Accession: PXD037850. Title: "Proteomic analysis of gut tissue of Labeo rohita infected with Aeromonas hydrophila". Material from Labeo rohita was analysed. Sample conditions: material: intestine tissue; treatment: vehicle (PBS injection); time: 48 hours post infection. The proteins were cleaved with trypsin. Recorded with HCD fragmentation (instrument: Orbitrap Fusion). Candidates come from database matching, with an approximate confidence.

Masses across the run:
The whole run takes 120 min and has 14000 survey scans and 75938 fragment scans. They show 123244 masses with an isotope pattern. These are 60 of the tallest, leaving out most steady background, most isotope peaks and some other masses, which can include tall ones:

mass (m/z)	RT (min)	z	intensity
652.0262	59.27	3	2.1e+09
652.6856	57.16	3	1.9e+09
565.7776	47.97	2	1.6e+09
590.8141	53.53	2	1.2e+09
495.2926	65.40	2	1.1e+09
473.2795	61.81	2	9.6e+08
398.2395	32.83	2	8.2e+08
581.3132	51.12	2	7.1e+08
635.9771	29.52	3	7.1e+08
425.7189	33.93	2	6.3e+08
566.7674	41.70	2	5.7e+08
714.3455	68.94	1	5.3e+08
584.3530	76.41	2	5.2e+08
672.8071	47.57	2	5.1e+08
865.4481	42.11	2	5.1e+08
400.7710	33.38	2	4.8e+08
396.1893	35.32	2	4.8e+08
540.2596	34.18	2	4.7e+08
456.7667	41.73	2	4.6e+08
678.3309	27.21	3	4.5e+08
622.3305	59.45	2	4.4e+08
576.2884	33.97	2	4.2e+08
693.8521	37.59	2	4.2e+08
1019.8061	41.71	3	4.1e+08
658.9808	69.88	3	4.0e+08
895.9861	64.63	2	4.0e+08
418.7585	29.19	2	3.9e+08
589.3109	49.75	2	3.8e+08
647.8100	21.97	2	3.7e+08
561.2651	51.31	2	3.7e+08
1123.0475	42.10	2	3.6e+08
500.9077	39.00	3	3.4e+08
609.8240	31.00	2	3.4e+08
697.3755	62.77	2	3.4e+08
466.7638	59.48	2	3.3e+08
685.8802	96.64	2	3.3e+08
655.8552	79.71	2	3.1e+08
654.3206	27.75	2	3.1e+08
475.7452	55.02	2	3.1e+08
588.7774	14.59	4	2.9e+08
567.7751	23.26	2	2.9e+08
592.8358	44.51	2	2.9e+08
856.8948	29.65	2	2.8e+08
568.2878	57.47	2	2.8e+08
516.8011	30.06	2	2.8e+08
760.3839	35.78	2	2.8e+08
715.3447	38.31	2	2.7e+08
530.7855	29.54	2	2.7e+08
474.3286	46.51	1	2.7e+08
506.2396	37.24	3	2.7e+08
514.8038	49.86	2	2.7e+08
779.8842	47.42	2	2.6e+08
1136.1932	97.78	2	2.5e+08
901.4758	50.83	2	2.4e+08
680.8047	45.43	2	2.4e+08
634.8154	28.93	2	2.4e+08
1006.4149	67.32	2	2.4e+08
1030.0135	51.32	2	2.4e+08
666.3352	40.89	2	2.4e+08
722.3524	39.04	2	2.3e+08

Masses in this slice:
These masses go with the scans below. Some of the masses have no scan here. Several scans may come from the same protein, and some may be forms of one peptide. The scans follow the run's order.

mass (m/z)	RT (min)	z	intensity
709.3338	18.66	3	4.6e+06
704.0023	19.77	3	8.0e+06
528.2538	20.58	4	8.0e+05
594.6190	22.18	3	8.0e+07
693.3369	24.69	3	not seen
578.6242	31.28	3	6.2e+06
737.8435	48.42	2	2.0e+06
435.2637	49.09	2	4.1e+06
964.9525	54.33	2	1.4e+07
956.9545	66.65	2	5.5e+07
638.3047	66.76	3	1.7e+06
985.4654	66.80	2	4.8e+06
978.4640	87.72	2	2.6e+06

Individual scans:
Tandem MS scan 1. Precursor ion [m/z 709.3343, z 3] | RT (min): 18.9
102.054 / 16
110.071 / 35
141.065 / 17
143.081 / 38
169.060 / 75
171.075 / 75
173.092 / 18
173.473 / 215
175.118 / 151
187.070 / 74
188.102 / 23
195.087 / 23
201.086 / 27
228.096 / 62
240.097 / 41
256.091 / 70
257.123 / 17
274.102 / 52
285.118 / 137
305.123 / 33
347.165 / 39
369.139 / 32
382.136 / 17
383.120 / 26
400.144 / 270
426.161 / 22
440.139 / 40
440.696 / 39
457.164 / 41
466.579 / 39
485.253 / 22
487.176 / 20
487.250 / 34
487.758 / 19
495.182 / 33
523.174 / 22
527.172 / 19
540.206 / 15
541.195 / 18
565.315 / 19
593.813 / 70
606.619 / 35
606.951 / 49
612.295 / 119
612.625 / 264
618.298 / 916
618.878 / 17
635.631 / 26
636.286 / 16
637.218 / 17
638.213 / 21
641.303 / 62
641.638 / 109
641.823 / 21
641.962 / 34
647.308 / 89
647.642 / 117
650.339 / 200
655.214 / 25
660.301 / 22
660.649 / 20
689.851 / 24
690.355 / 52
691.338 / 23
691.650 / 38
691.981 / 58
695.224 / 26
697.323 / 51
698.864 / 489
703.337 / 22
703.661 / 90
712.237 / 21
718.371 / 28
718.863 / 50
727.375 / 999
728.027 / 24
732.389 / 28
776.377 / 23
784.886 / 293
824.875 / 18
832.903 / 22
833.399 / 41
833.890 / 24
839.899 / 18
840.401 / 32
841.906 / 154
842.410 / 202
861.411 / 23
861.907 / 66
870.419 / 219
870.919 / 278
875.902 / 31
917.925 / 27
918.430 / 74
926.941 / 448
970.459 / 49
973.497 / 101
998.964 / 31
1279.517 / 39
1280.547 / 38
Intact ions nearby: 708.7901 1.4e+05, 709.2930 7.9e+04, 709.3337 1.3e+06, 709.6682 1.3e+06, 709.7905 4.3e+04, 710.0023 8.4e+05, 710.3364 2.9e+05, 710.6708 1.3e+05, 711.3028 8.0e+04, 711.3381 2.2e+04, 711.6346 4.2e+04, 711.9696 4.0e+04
Proposed sequence: EGSP[Oxidation]GNDGP[Oxidation]P[Oxidation]GRP[Oxidation]GAAGLKGDR (0.40); or other (0.60)
From: Collagen alpha-2(I) chain (H4Q32_006144, A0ABQ8LQA5), if the peptide is right
Explained peaks:
a1: 102.05
internal-AA: 143.08
b2-18: 169.06
internal-P[Oxidation]G: 171.08
internal-SP[Oxidation]-28: 173.09
y1: 175.12
b2: 187.07
internal-SP[Oxidation]: 201.09
b3-18: 256.09
internal-GAAG: 257.12
b3: 274.10
internal-P[Oxidation]GN: 285.12
y3: 347.17
b4-18: 369.14
internal-P[Oxidation]GND: 400.14
b5-18: 426.16
internal-P[Oxidation]GNDG: 457.16
b6-18: 540.21
y19^3: 618.30
y20^3: 647.31
y20^3+i: 647.64
y14-17^2: 690.36
y14^2: 698.86
y15-18^2: 718.37
y15-17^2: 718.86
y15^2: 727.38
y16-17^2: 776.38
y16^2: 784.89
y17-18^2: 832.90
y17-17^2: 833.40
y17^2: 841.91
y17^2+i: 842.41
y18-18^2: 861.41
y18-17^2: 861.91
y18^2: 870.42
y18^2+i: 870.92
y19-17^2: 918.43
y19^2: 926.94
y20^2: 970.46
y21^2: 998.96

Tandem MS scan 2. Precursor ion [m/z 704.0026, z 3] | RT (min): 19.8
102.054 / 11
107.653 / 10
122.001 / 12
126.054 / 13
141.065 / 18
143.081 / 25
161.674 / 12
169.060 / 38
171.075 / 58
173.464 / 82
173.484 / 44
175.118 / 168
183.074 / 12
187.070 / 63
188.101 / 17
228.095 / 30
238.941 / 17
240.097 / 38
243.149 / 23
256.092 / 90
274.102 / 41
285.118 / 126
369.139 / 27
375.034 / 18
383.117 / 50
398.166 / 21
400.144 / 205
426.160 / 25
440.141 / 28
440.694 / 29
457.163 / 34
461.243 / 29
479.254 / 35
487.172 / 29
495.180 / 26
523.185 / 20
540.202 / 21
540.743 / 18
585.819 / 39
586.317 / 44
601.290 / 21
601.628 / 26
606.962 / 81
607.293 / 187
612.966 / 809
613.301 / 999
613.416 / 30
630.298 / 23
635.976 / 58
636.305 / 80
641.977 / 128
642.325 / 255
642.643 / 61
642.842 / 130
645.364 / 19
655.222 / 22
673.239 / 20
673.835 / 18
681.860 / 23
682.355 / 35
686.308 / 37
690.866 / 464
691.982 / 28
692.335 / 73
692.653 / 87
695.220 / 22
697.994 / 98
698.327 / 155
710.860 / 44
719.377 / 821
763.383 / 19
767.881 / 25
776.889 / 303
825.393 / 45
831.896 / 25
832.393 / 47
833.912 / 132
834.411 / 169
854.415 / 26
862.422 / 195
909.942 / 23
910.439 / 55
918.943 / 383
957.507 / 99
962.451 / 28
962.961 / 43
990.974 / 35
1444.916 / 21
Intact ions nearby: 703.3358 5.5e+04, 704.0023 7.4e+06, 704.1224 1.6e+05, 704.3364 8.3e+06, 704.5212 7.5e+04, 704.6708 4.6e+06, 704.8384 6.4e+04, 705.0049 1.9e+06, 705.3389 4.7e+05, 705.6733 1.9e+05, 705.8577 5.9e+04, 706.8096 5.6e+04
Proposed sequence: EGSP[Oxidation]GNDGPP[Oxidation]GRP[Oxidation]GAAGLKGDR (0.70); or other (0.30)
From: Collagen alpha-2(I) chain (H4Q32_006144, A0ABQ8LQA5), if the peptide is right
Explained peaks:
a1: 102.05
internal-AA: 143.08
b2-18: 169.06
internal-P[Oxidation]G: 171.08
y1: 175.12
b2: 187.07
b3-18: 256.09
b3: 274.10
internal-P[Oxidation]GN: 285.12
b4-18: 369.14
internal-P[Oxidation]GND: 400.14
b5-18: 426.16
internal-P[Oxidation]GNDG: 457.16
y10^2: 479.25
b6-18: 540.20
y12^2: 585.82
y12^2+i: 586.32
y19^3: 612.97
y19^3+i: 613.30
y20^3: 641.98
y6: 645.36
b7-18: 655.22
b7: 673.24
y14-18^2: 681.86
y14-17^2: 682.36
y14^2: 690.87
precursor-18^3: 697.99
precursor-17^3: 698.33
y15-17^2: 710.86
y15^2: 719.38
y16-18^2: 767.88
y16^2: 776.89
y17-17^2: 825.39
y17^2: 833.91
y17^2+i: 834.41
y18^2: 862.42
y19-18^2: 909.94
y19-17^2: 910.44
y19^2: 918.94
y10: 957.51
y21^2: 990.97

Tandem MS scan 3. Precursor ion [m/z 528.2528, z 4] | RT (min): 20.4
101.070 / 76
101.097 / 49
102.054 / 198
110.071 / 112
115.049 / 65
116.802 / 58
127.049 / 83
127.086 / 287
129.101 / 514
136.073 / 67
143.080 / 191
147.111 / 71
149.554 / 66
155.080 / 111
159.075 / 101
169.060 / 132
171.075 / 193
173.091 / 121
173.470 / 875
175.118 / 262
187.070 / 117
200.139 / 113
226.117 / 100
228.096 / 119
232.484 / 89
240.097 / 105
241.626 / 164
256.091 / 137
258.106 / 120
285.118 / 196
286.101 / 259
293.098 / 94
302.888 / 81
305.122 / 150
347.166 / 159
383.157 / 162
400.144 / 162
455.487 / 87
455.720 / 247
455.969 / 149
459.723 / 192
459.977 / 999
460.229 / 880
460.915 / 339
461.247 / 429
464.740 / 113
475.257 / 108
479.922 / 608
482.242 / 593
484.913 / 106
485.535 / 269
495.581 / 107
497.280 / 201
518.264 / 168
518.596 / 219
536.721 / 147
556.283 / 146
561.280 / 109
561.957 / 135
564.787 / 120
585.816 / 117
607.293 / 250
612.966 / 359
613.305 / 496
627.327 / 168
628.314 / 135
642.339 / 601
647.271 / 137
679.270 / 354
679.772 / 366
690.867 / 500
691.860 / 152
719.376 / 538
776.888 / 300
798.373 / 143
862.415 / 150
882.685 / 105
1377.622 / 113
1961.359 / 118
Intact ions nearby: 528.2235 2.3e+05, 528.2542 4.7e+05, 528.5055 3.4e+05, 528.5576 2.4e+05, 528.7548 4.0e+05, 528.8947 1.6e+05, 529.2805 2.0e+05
Proposed sequence: EGSP[Oxidation]GNDGPP[Oxidation]GRP[Oxidation]GAAGLKGDR (0.75); or other (0.25)
From: Collagen alpha-2(I) chain (H4Q32_006144, A0ABQ8LQA5), if the peptide is right
Explained peaks:
a1: 102.05
a2: 159.08
b2-18: 169.06
y1: 175.12
b2: 187.07
internal-GSP[Oxidation]-18: 240.10
b3-18: 256.09
internal-GSP[Oxidation]: 258.11
internal-P[Oxidation]GN: 285.12
y3: 347.17
internal-DGPP[Oxidation]: 383.16
internal-P[Oxidation]GND: 400.14
y19^4: 459.98
y19^4+i: 460.23
y14^3: 460.92
y14^3+i: 461.25
y4: 475.26
y15^3: 479.92
y16^3: 518.26
y16^3+i: 518.60
y17^3: 556.28
y12^2: 585.82
y19^3: 612.97
y19^3+i: 613.31
y13^2: 642.34
y14^2: 690.87
y15^2: 719.38
y16^2: 776.89
y18^2: 862.42

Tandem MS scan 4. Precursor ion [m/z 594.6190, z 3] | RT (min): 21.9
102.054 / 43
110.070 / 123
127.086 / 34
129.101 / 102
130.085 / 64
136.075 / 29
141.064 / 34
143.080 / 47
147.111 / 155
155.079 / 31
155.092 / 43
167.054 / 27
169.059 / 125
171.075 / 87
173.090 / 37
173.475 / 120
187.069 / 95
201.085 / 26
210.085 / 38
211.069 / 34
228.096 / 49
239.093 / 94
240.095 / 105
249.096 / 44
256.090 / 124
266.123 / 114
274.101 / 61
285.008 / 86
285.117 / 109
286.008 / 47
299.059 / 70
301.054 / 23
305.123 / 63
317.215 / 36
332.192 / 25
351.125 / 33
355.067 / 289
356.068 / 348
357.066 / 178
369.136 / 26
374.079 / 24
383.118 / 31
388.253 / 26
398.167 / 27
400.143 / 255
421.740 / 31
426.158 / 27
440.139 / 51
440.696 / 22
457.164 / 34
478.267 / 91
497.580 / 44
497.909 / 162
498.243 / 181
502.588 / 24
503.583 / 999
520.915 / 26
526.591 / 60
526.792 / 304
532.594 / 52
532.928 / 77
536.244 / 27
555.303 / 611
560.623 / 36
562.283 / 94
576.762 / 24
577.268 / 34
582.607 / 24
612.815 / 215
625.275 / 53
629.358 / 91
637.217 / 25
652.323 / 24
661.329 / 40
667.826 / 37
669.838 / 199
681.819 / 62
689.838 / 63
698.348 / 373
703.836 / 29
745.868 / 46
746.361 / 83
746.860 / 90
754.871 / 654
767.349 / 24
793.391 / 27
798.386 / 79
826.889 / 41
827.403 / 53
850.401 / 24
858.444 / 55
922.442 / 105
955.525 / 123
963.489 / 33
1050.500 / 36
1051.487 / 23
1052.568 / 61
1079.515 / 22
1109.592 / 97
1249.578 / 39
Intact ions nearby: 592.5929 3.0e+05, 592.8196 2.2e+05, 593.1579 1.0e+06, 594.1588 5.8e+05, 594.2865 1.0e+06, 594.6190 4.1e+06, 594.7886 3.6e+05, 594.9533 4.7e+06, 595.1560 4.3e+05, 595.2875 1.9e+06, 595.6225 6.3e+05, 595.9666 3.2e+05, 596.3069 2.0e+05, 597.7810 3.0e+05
Proposed sequence: EGSP[Oxidation]GNDGPP[Oxidation]GRP[Oxidation]GAAGLK (0.75); or other (0.25)
From: Collagen alpha-2(I) chain (H4Q32_006144, A0ABQ8LQA5), if the peptide is right
Explained peaks:
a1: 102.05
internal-GP-28: 127.09
y1-18: 129.10
y1-17: 130.09
internal-AA: 143.08
y1: 147.11
internal-GP: 155.08
b2-18: 169.06
internal-P[Oxidation]G: 171.08
internal-SP[Oxidation]-28: 173.09
b2: 187.07
internal-SP[Oxidation]: 201.09
b3-18: 256.09
b3: 274.10
internal-P[Oxidation]GN: 285.12
y3: 317.22
b4-18: 369.14
y4: 388.25
internal-P[Oxidation]GND: 400.14
y9^2: 421.74
b5-18: 426.16
internal-P[Oxidation]GNDG: 457.16
y10^2: 478.27
y16^3: 503.58
y11^2: 526.79
y17^3: 532.59
y17^3+i: 532.93
y12^2: 555.30
y13^2: 612.82
y7: 629.36
y14-17^2: 661.33
y14^2: 669.84
y15-17^2: 689.84
y15^2: 698.35
y16-18^2: 745.87
y16-17^2: 746.36
y16-17^2+i: 746.86
y16^2: 754.87
y17^2: 798.39
y18^2: 826.89
y10: 955.53
y11: 1052.57
y12: 1109.59

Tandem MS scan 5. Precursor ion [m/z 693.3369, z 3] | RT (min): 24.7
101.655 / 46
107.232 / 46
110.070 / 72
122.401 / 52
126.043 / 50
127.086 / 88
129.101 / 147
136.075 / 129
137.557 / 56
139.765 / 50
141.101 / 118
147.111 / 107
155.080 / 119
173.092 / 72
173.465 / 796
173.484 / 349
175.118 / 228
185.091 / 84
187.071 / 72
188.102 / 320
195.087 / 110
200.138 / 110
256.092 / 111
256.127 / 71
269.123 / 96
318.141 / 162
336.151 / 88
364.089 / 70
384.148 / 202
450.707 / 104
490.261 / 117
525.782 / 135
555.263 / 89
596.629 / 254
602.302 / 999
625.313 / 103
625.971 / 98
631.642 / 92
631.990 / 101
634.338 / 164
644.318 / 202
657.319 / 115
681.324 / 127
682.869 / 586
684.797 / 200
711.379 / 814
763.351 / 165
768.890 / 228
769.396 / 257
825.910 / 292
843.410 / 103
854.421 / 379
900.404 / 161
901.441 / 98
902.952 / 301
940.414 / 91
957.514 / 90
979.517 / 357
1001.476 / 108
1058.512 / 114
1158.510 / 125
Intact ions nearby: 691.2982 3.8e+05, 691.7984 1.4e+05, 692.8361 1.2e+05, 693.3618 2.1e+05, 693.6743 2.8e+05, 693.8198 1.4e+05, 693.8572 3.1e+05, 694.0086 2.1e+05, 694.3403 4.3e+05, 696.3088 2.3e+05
Proposed sequence: EGSPGNDGPPGRP[Oxidation]GAAGLKGDR (0.30); or other (0.70)
From: Collagen alpha-2(I) chain (H4Q32_006144, A0ABQ8LQA5), if the peptide is right
Explained peaks:
y1: 175.12
b2: 187.07
b3-18: 256.09
internal-PGN: 269.12
internal-PGND: 384.15
y19^3: 602.30
y13^2: 634.34
y14^2: 682.87
y15^2: 711.38
y16^2: 768.89
y16^2+i: 769.40
y17^2: 825.91
y18^2: 854.42
y19^2: 902.95
y10: 957.51

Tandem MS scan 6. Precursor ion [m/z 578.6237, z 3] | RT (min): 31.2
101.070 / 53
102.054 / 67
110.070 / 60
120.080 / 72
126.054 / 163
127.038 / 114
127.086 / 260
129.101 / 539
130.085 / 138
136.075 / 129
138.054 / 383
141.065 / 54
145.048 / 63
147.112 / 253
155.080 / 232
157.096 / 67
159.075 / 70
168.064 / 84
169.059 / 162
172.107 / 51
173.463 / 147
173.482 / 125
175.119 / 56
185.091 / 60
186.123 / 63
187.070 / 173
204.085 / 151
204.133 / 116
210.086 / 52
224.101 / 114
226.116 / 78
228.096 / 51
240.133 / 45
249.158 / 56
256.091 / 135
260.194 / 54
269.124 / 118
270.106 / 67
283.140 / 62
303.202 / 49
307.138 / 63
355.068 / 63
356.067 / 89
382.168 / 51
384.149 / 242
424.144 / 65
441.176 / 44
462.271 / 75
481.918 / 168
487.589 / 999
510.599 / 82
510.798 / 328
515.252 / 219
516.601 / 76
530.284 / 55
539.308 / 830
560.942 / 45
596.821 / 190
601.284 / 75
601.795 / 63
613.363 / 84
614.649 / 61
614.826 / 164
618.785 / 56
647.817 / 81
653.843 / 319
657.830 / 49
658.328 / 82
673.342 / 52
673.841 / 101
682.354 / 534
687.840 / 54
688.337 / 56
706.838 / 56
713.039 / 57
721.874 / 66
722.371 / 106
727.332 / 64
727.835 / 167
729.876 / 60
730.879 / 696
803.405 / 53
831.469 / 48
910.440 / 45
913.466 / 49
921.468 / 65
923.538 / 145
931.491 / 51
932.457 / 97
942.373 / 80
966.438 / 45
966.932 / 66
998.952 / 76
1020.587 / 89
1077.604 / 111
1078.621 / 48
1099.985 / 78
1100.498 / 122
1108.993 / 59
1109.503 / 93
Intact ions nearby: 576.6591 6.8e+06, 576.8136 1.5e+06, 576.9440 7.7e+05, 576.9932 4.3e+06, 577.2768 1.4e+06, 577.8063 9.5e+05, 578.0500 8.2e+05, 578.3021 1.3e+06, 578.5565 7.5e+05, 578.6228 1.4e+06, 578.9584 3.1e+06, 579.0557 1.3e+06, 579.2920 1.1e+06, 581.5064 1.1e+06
Proposed sequence: EGSPGNDGPPGRPGAAGLK (0.99)
From: Collagen alpha-2(I) chain (H4Q32_006144, A0ABQ8LQA5)
Explained peaks:
a1: 102.05
y1-18: 129.10
y1-17: 130.09
y1: 147.11
a2: 159.08
b2-18: 169.06
b2: 187.07
internal-PGA: 226.12
b3-18: 256.09
y2: 260.19
internal-PGN: 269.12
internal-DGP: 270.11
internal-PGND: 384.15
y10^2: 462.27
y16^3: 487.59
y11^2: 510.80
y17^3: 516.60
y12^2: 539.31
y13^2: 596.82
y7: 613.36
y14^2: 653.84
y15-18^2: 673.34
y15-17^2: 673.84
y15^2: 682.35
y16-18^2: 721.87
y16-17^2: 722.37
y16^2: 730.88
y10: 923.54
y11: 1020.59
y12: 1077.60

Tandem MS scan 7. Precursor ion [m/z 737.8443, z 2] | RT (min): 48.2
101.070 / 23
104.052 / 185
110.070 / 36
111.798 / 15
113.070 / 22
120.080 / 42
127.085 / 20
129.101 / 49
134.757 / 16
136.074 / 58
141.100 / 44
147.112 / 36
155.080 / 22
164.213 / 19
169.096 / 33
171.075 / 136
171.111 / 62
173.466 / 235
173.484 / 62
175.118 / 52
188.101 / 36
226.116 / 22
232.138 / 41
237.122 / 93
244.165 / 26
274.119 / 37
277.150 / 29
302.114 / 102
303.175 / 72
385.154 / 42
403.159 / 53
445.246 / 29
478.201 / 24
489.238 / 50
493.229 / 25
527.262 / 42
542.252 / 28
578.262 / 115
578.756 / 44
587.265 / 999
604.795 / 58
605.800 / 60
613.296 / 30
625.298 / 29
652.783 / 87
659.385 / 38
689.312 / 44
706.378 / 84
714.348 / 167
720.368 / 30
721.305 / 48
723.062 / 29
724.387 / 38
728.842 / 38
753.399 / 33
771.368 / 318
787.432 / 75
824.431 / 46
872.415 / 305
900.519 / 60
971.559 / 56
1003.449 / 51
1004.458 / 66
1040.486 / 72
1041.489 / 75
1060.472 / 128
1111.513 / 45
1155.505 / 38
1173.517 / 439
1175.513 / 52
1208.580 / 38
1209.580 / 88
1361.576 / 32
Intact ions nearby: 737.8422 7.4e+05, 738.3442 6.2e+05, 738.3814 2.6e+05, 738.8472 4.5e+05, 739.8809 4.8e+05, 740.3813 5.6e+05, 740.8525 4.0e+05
Proposed sequence: IGMP[Oxidation]GMTGPQGEAGR (0.99)
From: Collagen alpha-2(I) chain (H4Q32_006144, A0ABQ8LQA5)
Explained peaks:
imm Q: 101.07
imm M: 104.05
internal-GP-28: 127.09
internal-GP: 155.08
internal-P[Oxidation]G: 171.08
b2: 171.11
y1: 175.12
internal-PQ: 226.12
y2: 232.14
internal-GMP[Oxidation]: 302.11
y3: 303.18
internal-P[Oxidation]GMT: 403.16
y5: 489.24
y10-18^2: 493.23
y12-18^2: 578.26
y12-17^2: 578.76
y12^2: 587.27
y13^2: 652.78
y7: 714.35
y8: 771.37
y9: 872.42
y10: 1003.45
y11: 1060.47
y12-18: 1155.51
y12: 1173.52
y14: 1361.58

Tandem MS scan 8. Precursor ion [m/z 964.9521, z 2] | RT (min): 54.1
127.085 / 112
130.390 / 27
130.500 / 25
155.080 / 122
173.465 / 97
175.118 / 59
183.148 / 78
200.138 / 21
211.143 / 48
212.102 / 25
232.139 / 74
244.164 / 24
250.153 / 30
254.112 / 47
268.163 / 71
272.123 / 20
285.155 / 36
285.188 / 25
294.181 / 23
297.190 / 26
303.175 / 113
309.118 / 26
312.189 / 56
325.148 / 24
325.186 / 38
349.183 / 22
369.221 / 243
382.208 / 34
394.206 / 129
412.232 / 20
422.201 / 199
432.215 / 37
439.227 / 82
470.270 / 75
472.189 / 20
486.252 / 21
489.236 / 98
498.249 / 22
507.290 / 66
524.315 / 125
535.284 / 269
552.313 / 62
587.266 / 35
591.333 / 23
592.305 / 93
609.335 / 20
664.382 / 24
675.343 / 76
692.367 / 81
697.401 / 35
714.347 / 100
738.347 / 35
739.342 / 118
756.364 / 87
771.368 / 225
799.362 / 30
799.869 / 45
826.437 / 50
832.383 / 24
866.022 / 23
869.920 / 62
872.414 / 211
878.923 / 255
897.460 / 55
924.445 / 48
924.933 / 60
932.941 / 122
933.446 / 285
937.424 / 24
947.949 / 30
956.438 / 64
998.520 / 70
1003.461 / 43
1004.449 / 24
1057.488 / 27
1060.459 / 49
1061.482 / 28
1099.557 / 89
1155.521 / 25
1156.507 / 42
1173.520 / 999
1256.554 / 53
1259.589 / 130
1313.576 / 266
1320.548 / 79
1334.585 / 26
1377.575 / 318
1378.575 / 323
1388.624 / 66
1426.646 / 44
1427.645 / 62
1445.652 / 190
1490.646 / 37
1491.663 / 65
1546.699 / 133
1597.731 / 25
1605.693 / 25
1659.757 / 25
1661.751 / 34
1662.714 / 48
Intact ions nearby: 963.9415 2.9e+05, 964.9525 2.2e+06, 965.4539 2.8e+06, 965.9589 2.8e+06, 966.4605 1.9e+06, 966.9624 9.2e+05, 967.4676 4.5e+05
Relative to scan 7, this peptide measures about 454.22 Da heavier. Recurring here: scan 7's y2, y3, y5, y7, y8, y9, y12 and y12^2.
Proposed sequence: GPLGNIGM[Oxidation]PGM[Oxidation]TGPQGEAGR (0.65); or GPLGNIGM[Oxidation]P[Oxidation]GMTGPQGEAGR (0.35)
Localization is not certain.
From: Collagen alpha-2(I) chain (H4Q32_006144, A0ABQ8LQA5)
Explained peaks for the leading candidate:
a2: 127.09
b2: 155.08
y1: 175.12
internal-PL-28: 183.15
internal-PL: 211.14
y2: 232.14
b3-18: 250.15
b3: 268.16
internal-LGN: 285.16
a4: 297.19
y3: 303.18
b4: 325.19
internal-PLGN: 382.21
b5-17: 422.20
y4: 432.22
b5: 439.23
y5: 489.24
a6: 524.32
b6-17: 535.28
b6: 552.31
y12^2: 587.27
b7-17: 592.31
b7: 609.34
b8-64: 692.37
y7: 714.35
b8-18: 738.35
b8-17: 739.34
b8: 756.36
y8: 771.37
y9: 872.41
precursor-64^2: 932.94
precursor-17^2: 956.44
y12-18: 1155.52
y12-17: 1156.51
y12: 1173.52
y13-64: 1256.55
y14-64: 1313.58
y13: 1320.55
y14: 1377.58
y14+i: 1378.58
y15: 1490.65
y15+i: 1491.66
y17-64: 1597.73

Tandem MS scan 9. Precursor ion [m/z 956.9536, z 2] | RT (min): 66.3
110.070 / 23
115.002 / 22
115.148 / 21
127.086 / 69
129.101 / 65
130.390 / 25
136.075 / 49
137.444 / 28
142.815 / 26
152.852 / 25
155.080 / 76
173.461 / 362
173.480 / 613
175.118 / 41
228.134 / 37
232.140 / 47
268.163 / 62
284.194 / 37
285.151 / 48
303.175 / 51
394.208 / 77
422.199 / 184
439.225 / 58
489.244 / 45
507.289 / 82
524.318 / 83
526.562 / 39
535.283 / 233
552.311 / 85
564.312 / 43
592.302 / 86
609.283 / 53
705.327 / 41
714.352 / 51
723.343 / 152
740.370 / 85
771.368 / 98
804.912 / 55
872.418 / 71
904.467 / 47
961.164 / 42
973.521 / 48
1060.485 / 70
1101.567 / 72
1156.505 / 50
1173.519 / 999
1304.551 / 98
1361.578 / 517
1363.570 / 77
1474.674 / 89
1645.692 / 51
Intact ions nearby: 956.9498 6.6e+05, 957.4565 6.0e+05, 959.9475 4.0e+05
Compared with scan 7, the neutral mass is about 438.22 Da heavier. Shared peaks include scan 7's y2, y3, y5, y7, y8, y9, y12 and y14.
Proposed sequence: GPLGNIGMPGM[Oxidation]TGPQGEAGR (0.95)
From: Collagen alpha-2(I) chain (H4Q32_006144, A0ABQ8LQA5)
Explained peaks:
a2: 127.09
b2: 155.08
y1: 175.12
internal-NI: 228.13
y2: 232.14
b3: 268.16
internal-LGN: 285.15
y3: 303.18
b5-17: 422.20
b5: 439.23
y5: 489.24
a6: 524.32
b6-17: 535.28
b6: 552.31
b7-17: 592.30
y7: 714.35
b8-17: 723.34
b8: 740.37
y8: 771.37
y9: 872.42
y12-17: 1156.51
y12: 1173.52
y13: 1304.55
y14: 1361.58
y15: 1474.67

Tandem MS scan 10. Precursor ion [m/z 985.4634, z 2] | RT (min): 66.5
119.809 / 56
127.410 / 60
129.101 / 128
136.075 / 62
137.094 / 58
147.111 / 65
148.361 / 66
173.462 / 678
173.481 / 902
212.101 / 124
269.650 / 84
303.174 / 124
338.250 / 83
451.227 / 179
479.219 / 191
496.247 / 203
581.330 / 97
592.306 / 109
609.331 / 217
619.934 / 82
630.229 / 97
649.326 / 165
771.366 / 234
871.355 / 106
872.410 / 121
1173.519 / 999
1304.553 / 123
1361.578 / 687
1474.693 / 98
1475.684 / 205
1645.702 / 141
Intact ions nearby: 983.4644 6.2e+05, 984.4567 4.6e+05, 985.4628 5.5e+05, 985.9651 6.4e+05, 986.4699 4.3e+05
Proposed sequence: [Carbamidomethyl]-GPLGNIGMP[Oxidation]GMTGPQGEAGR (0.30); or other (0.70)
From: Collagen alpha-2(I) chain (H4Q32_006144, A0ABQ8LQA5), if the peptide is right
Explained peaks:
b2: 212.10
y3: 303.17
b5-17: 479.22
b5: 496.25
a6: 581.33
b6-17: 592.31
b6: 609.33
b7-17: 649.33
y8: 771.37
y9: 872.41
y12: 1173.52
y13: 1304.55
y14: 1361.58

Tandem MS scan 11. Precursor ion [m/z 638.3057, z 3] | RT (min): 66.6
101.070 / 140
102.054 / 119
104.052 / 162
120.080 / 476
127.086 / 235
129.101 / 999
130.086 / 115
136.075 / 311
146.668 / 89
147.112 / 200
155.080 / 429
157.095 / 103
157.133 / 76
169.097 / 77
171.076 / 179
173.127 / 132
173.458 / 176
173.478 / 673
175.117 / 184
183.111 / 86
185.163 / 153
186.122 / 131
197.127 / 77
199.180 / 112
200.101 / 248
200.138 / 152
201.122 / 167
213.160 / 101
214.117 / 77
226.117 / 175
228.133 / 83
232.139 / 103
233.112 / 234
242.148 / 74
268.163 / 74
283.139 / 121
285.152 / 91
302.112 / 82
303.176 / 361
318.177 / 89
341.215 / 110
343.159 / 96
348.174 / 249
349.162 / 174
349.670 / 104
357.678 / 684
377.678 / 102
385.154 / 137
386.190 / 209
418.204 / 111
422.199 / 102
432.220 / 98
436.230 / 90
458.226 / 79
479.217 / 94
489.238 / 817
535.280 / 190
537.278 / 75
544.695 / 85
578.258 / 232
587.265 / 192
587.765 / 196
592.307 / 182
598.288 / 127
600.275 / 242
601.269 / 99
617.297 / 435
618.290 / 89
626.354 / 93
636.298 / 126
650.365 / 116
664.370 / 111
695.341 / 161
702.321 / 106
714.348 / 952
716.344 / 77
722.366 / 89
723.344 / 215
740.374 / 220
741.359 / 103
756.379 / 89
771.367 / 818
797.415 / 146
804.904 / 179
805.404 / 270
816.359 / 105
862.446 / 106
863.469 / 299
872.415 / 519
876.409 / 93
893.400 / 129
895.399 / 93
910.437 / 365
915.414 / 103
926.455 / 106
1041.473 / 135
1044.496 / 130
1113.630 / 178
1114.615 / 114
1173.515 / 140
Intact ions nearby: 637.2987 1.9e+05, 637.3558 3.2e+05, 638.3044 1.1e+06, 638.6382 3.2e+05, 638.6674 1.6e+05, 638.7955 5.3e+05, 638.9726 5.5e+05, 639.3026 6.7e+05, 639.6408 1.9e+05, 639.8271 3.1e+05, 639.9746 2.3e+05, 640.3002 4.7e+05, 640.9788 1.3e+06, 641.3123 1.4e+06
The same neutral mass as scan 9, in a different charge state and at about the same time. Recurring here: scan 9's y1, y2, y3, y5, y7, y8, y9 and y12.
Proposed sequence: GPLGNIGMPGM[Oxidation]TGPQGEAGR (0.98)
From: Collagen alpha-2(I) chain (H4Q32_006144, A0ABQ8LQA5)
Explained peaks:
imm Q: 101.07
imm E: 102.05
imm M: 104.05
a2: 127.09
b2: 155.08
y1: 175.12
internal-NI-28: 200.14
internal-PQ: 226.12
internal-NI: 228.13
y2: 232.14
b3: 268.16
internal-GPQ: 283.14
internal-LGN: 285.15
internal-PGM[Oxidation]: 302.11
y3: 303.18
y7-17^2: 349.16
y7^2: 357.68
y8-17^2: 377.68
y8^2: 386.19
b5-17: 422.20
y4: 432.22
y5: 489.24
b6-17: 535.28
y12-18^2: 578.26
y12^2: 587.27
y12^2+i: 587.77
b7-17: 592.31
y6-17: 600.28
y6: 617.30
y7: 714.35
b8-18: 722.37
b8-17: 723.34
b8: 740.37
y8: 771.37
y9: 872.42
b11: 1041.47
y12: 1173.52

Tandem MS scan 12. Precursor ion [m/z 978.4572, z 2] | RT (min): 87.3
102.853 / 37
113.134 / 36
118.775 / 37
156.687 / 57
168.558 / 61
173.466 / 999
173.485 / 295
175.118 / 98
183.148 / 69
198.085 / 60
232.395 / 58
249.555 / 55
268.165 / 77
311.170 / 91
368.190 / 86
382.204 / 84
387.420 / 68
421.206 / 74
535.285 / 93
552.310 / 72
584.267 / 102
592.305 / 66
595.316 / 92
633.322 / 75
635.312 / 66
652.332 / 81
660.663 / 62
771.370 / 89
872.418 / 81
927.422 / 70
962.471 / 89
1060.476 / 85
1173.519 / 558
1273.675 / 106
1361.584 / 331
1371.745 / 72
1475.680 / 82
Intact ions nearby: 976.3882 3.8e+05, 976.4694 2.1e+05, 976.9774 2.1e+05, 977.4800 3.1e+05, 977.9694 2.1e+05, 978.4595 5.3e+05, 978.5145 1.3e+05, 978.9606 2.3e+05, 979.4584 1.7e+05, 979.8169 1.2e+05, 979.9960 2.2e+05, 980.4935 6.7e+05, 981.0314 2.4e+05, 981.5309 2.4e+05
Proposed sequence: [Carbamyl]-GPLGNIGMP[Oxidation]GMTGPQGEAGR (0.40); or other (0.60)
From: Collagen alpha-2(I) chain (H4Q32_006144, A0ABQ8LQA5), if the peptide is right
Explained peaks:
y1: 175.12
b2: 198.09
internal-PLG: 268.17
b3: 311.17
b4: 368.19
internal-PLGN: 382.20
internal-PLGNIG: 552.31
b6: 595.32
b7-17: 635.31
b7: 652.33
y8: 771.37
y9: 872.42
y11: 1060.48
y12: 1173.52
y14: 1361.58

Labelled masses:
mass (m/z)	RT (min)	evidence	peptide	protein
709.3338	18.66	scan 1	EGSP[Oxidation]GNDGP[Oxidation]P[Oxidation]GRP[Oxidation]GAAGLKGDR (only a guess)	Collagen alpha-2(I) chain (A0ABQ8LQA5), if the peptide is right
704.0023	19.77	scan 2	EGSP[Oxidation]GNDGPP[Oxidation]GRP[Oxidation]GAAGLKGDR (uncertain)	Collagen alpha-2(I) chain (A0ABQ8LQA5), if the peptide is right
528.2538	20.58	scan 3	EGSP[Oxidation]GNDGPP[Oxidation]GRP[Oxidation]GAAGLKGDR (uncertain)	Collagen alpha-2(I) chain (A0ABQ8LQA5), if the peptide is right
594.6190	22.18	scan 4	EGSP[Oxidation]GNDGPP[Oxidation]GRP[Oxidation]GAAGLK (uncertain)	Collagen alpha-2(I) chain (A0ABQ8LQA5), if the peptide is right
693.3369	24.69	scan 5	EGSPGNDGPPGRP[Oxidation]GAAGLKGDR (only a guess)	Collagen alpha-2(I) chain (A0ABQ8LQA5), if the peptide is right
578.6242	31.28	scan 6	EGSPGNDGPPGRPGAAGLK	Collagen alpha-2(I) chain (A0ABQ8LQA5)
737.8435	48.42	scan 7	IGMP[Oxidation]GMTGPQGEAGR	Collagen alpha-2(I) chain (A0ABQ8LQA5)
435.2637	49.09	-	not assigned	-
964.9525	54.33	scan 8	GPLGNIGM[Oxidation]PGM[Oxidation]TGPQGEAGR (site uncertain)	Collagen alpha-2(I) chain (A0ABQ8LQA5)
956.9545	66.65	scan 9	GPLGNIGMPGM[Oxidation]TGPQGEAGR	Collagen alpha-2(I) chain (A0ABQ8LQA5)
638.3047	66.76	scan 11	GPLGNIGMPGM[Oxidation]TGPQGEAGR	Collagen alpha-2(I) chain (A0ABQ8LQA5)
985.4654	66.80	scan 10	[Carbamidomethyl]-GPLGNIGMP[Oxidation]GMTGPQGEAGR (only a guess)	Collagen alpha-2(I) chain (A0ABQ8LQA5), if the peptide is right
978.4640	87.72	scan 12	[Carbamyl]-GPLGNIGMP[Oxidation]GMTGPQGEAGR (only a guess)	Collagen alpha-2(I) chain (A0ABQ8LQA5), if the peptide is right

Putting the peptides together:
- Scans 6, 7, 8, 9 and 11: 3 peptides of Collagen alpha-2(I) chain (H4Q32_006144, A0ABQ8LQA5). These scans cover residues 902-940 of its 1357 residues. Scans 1, 2, 3, 4, 5, 10 and 12 may belong here too.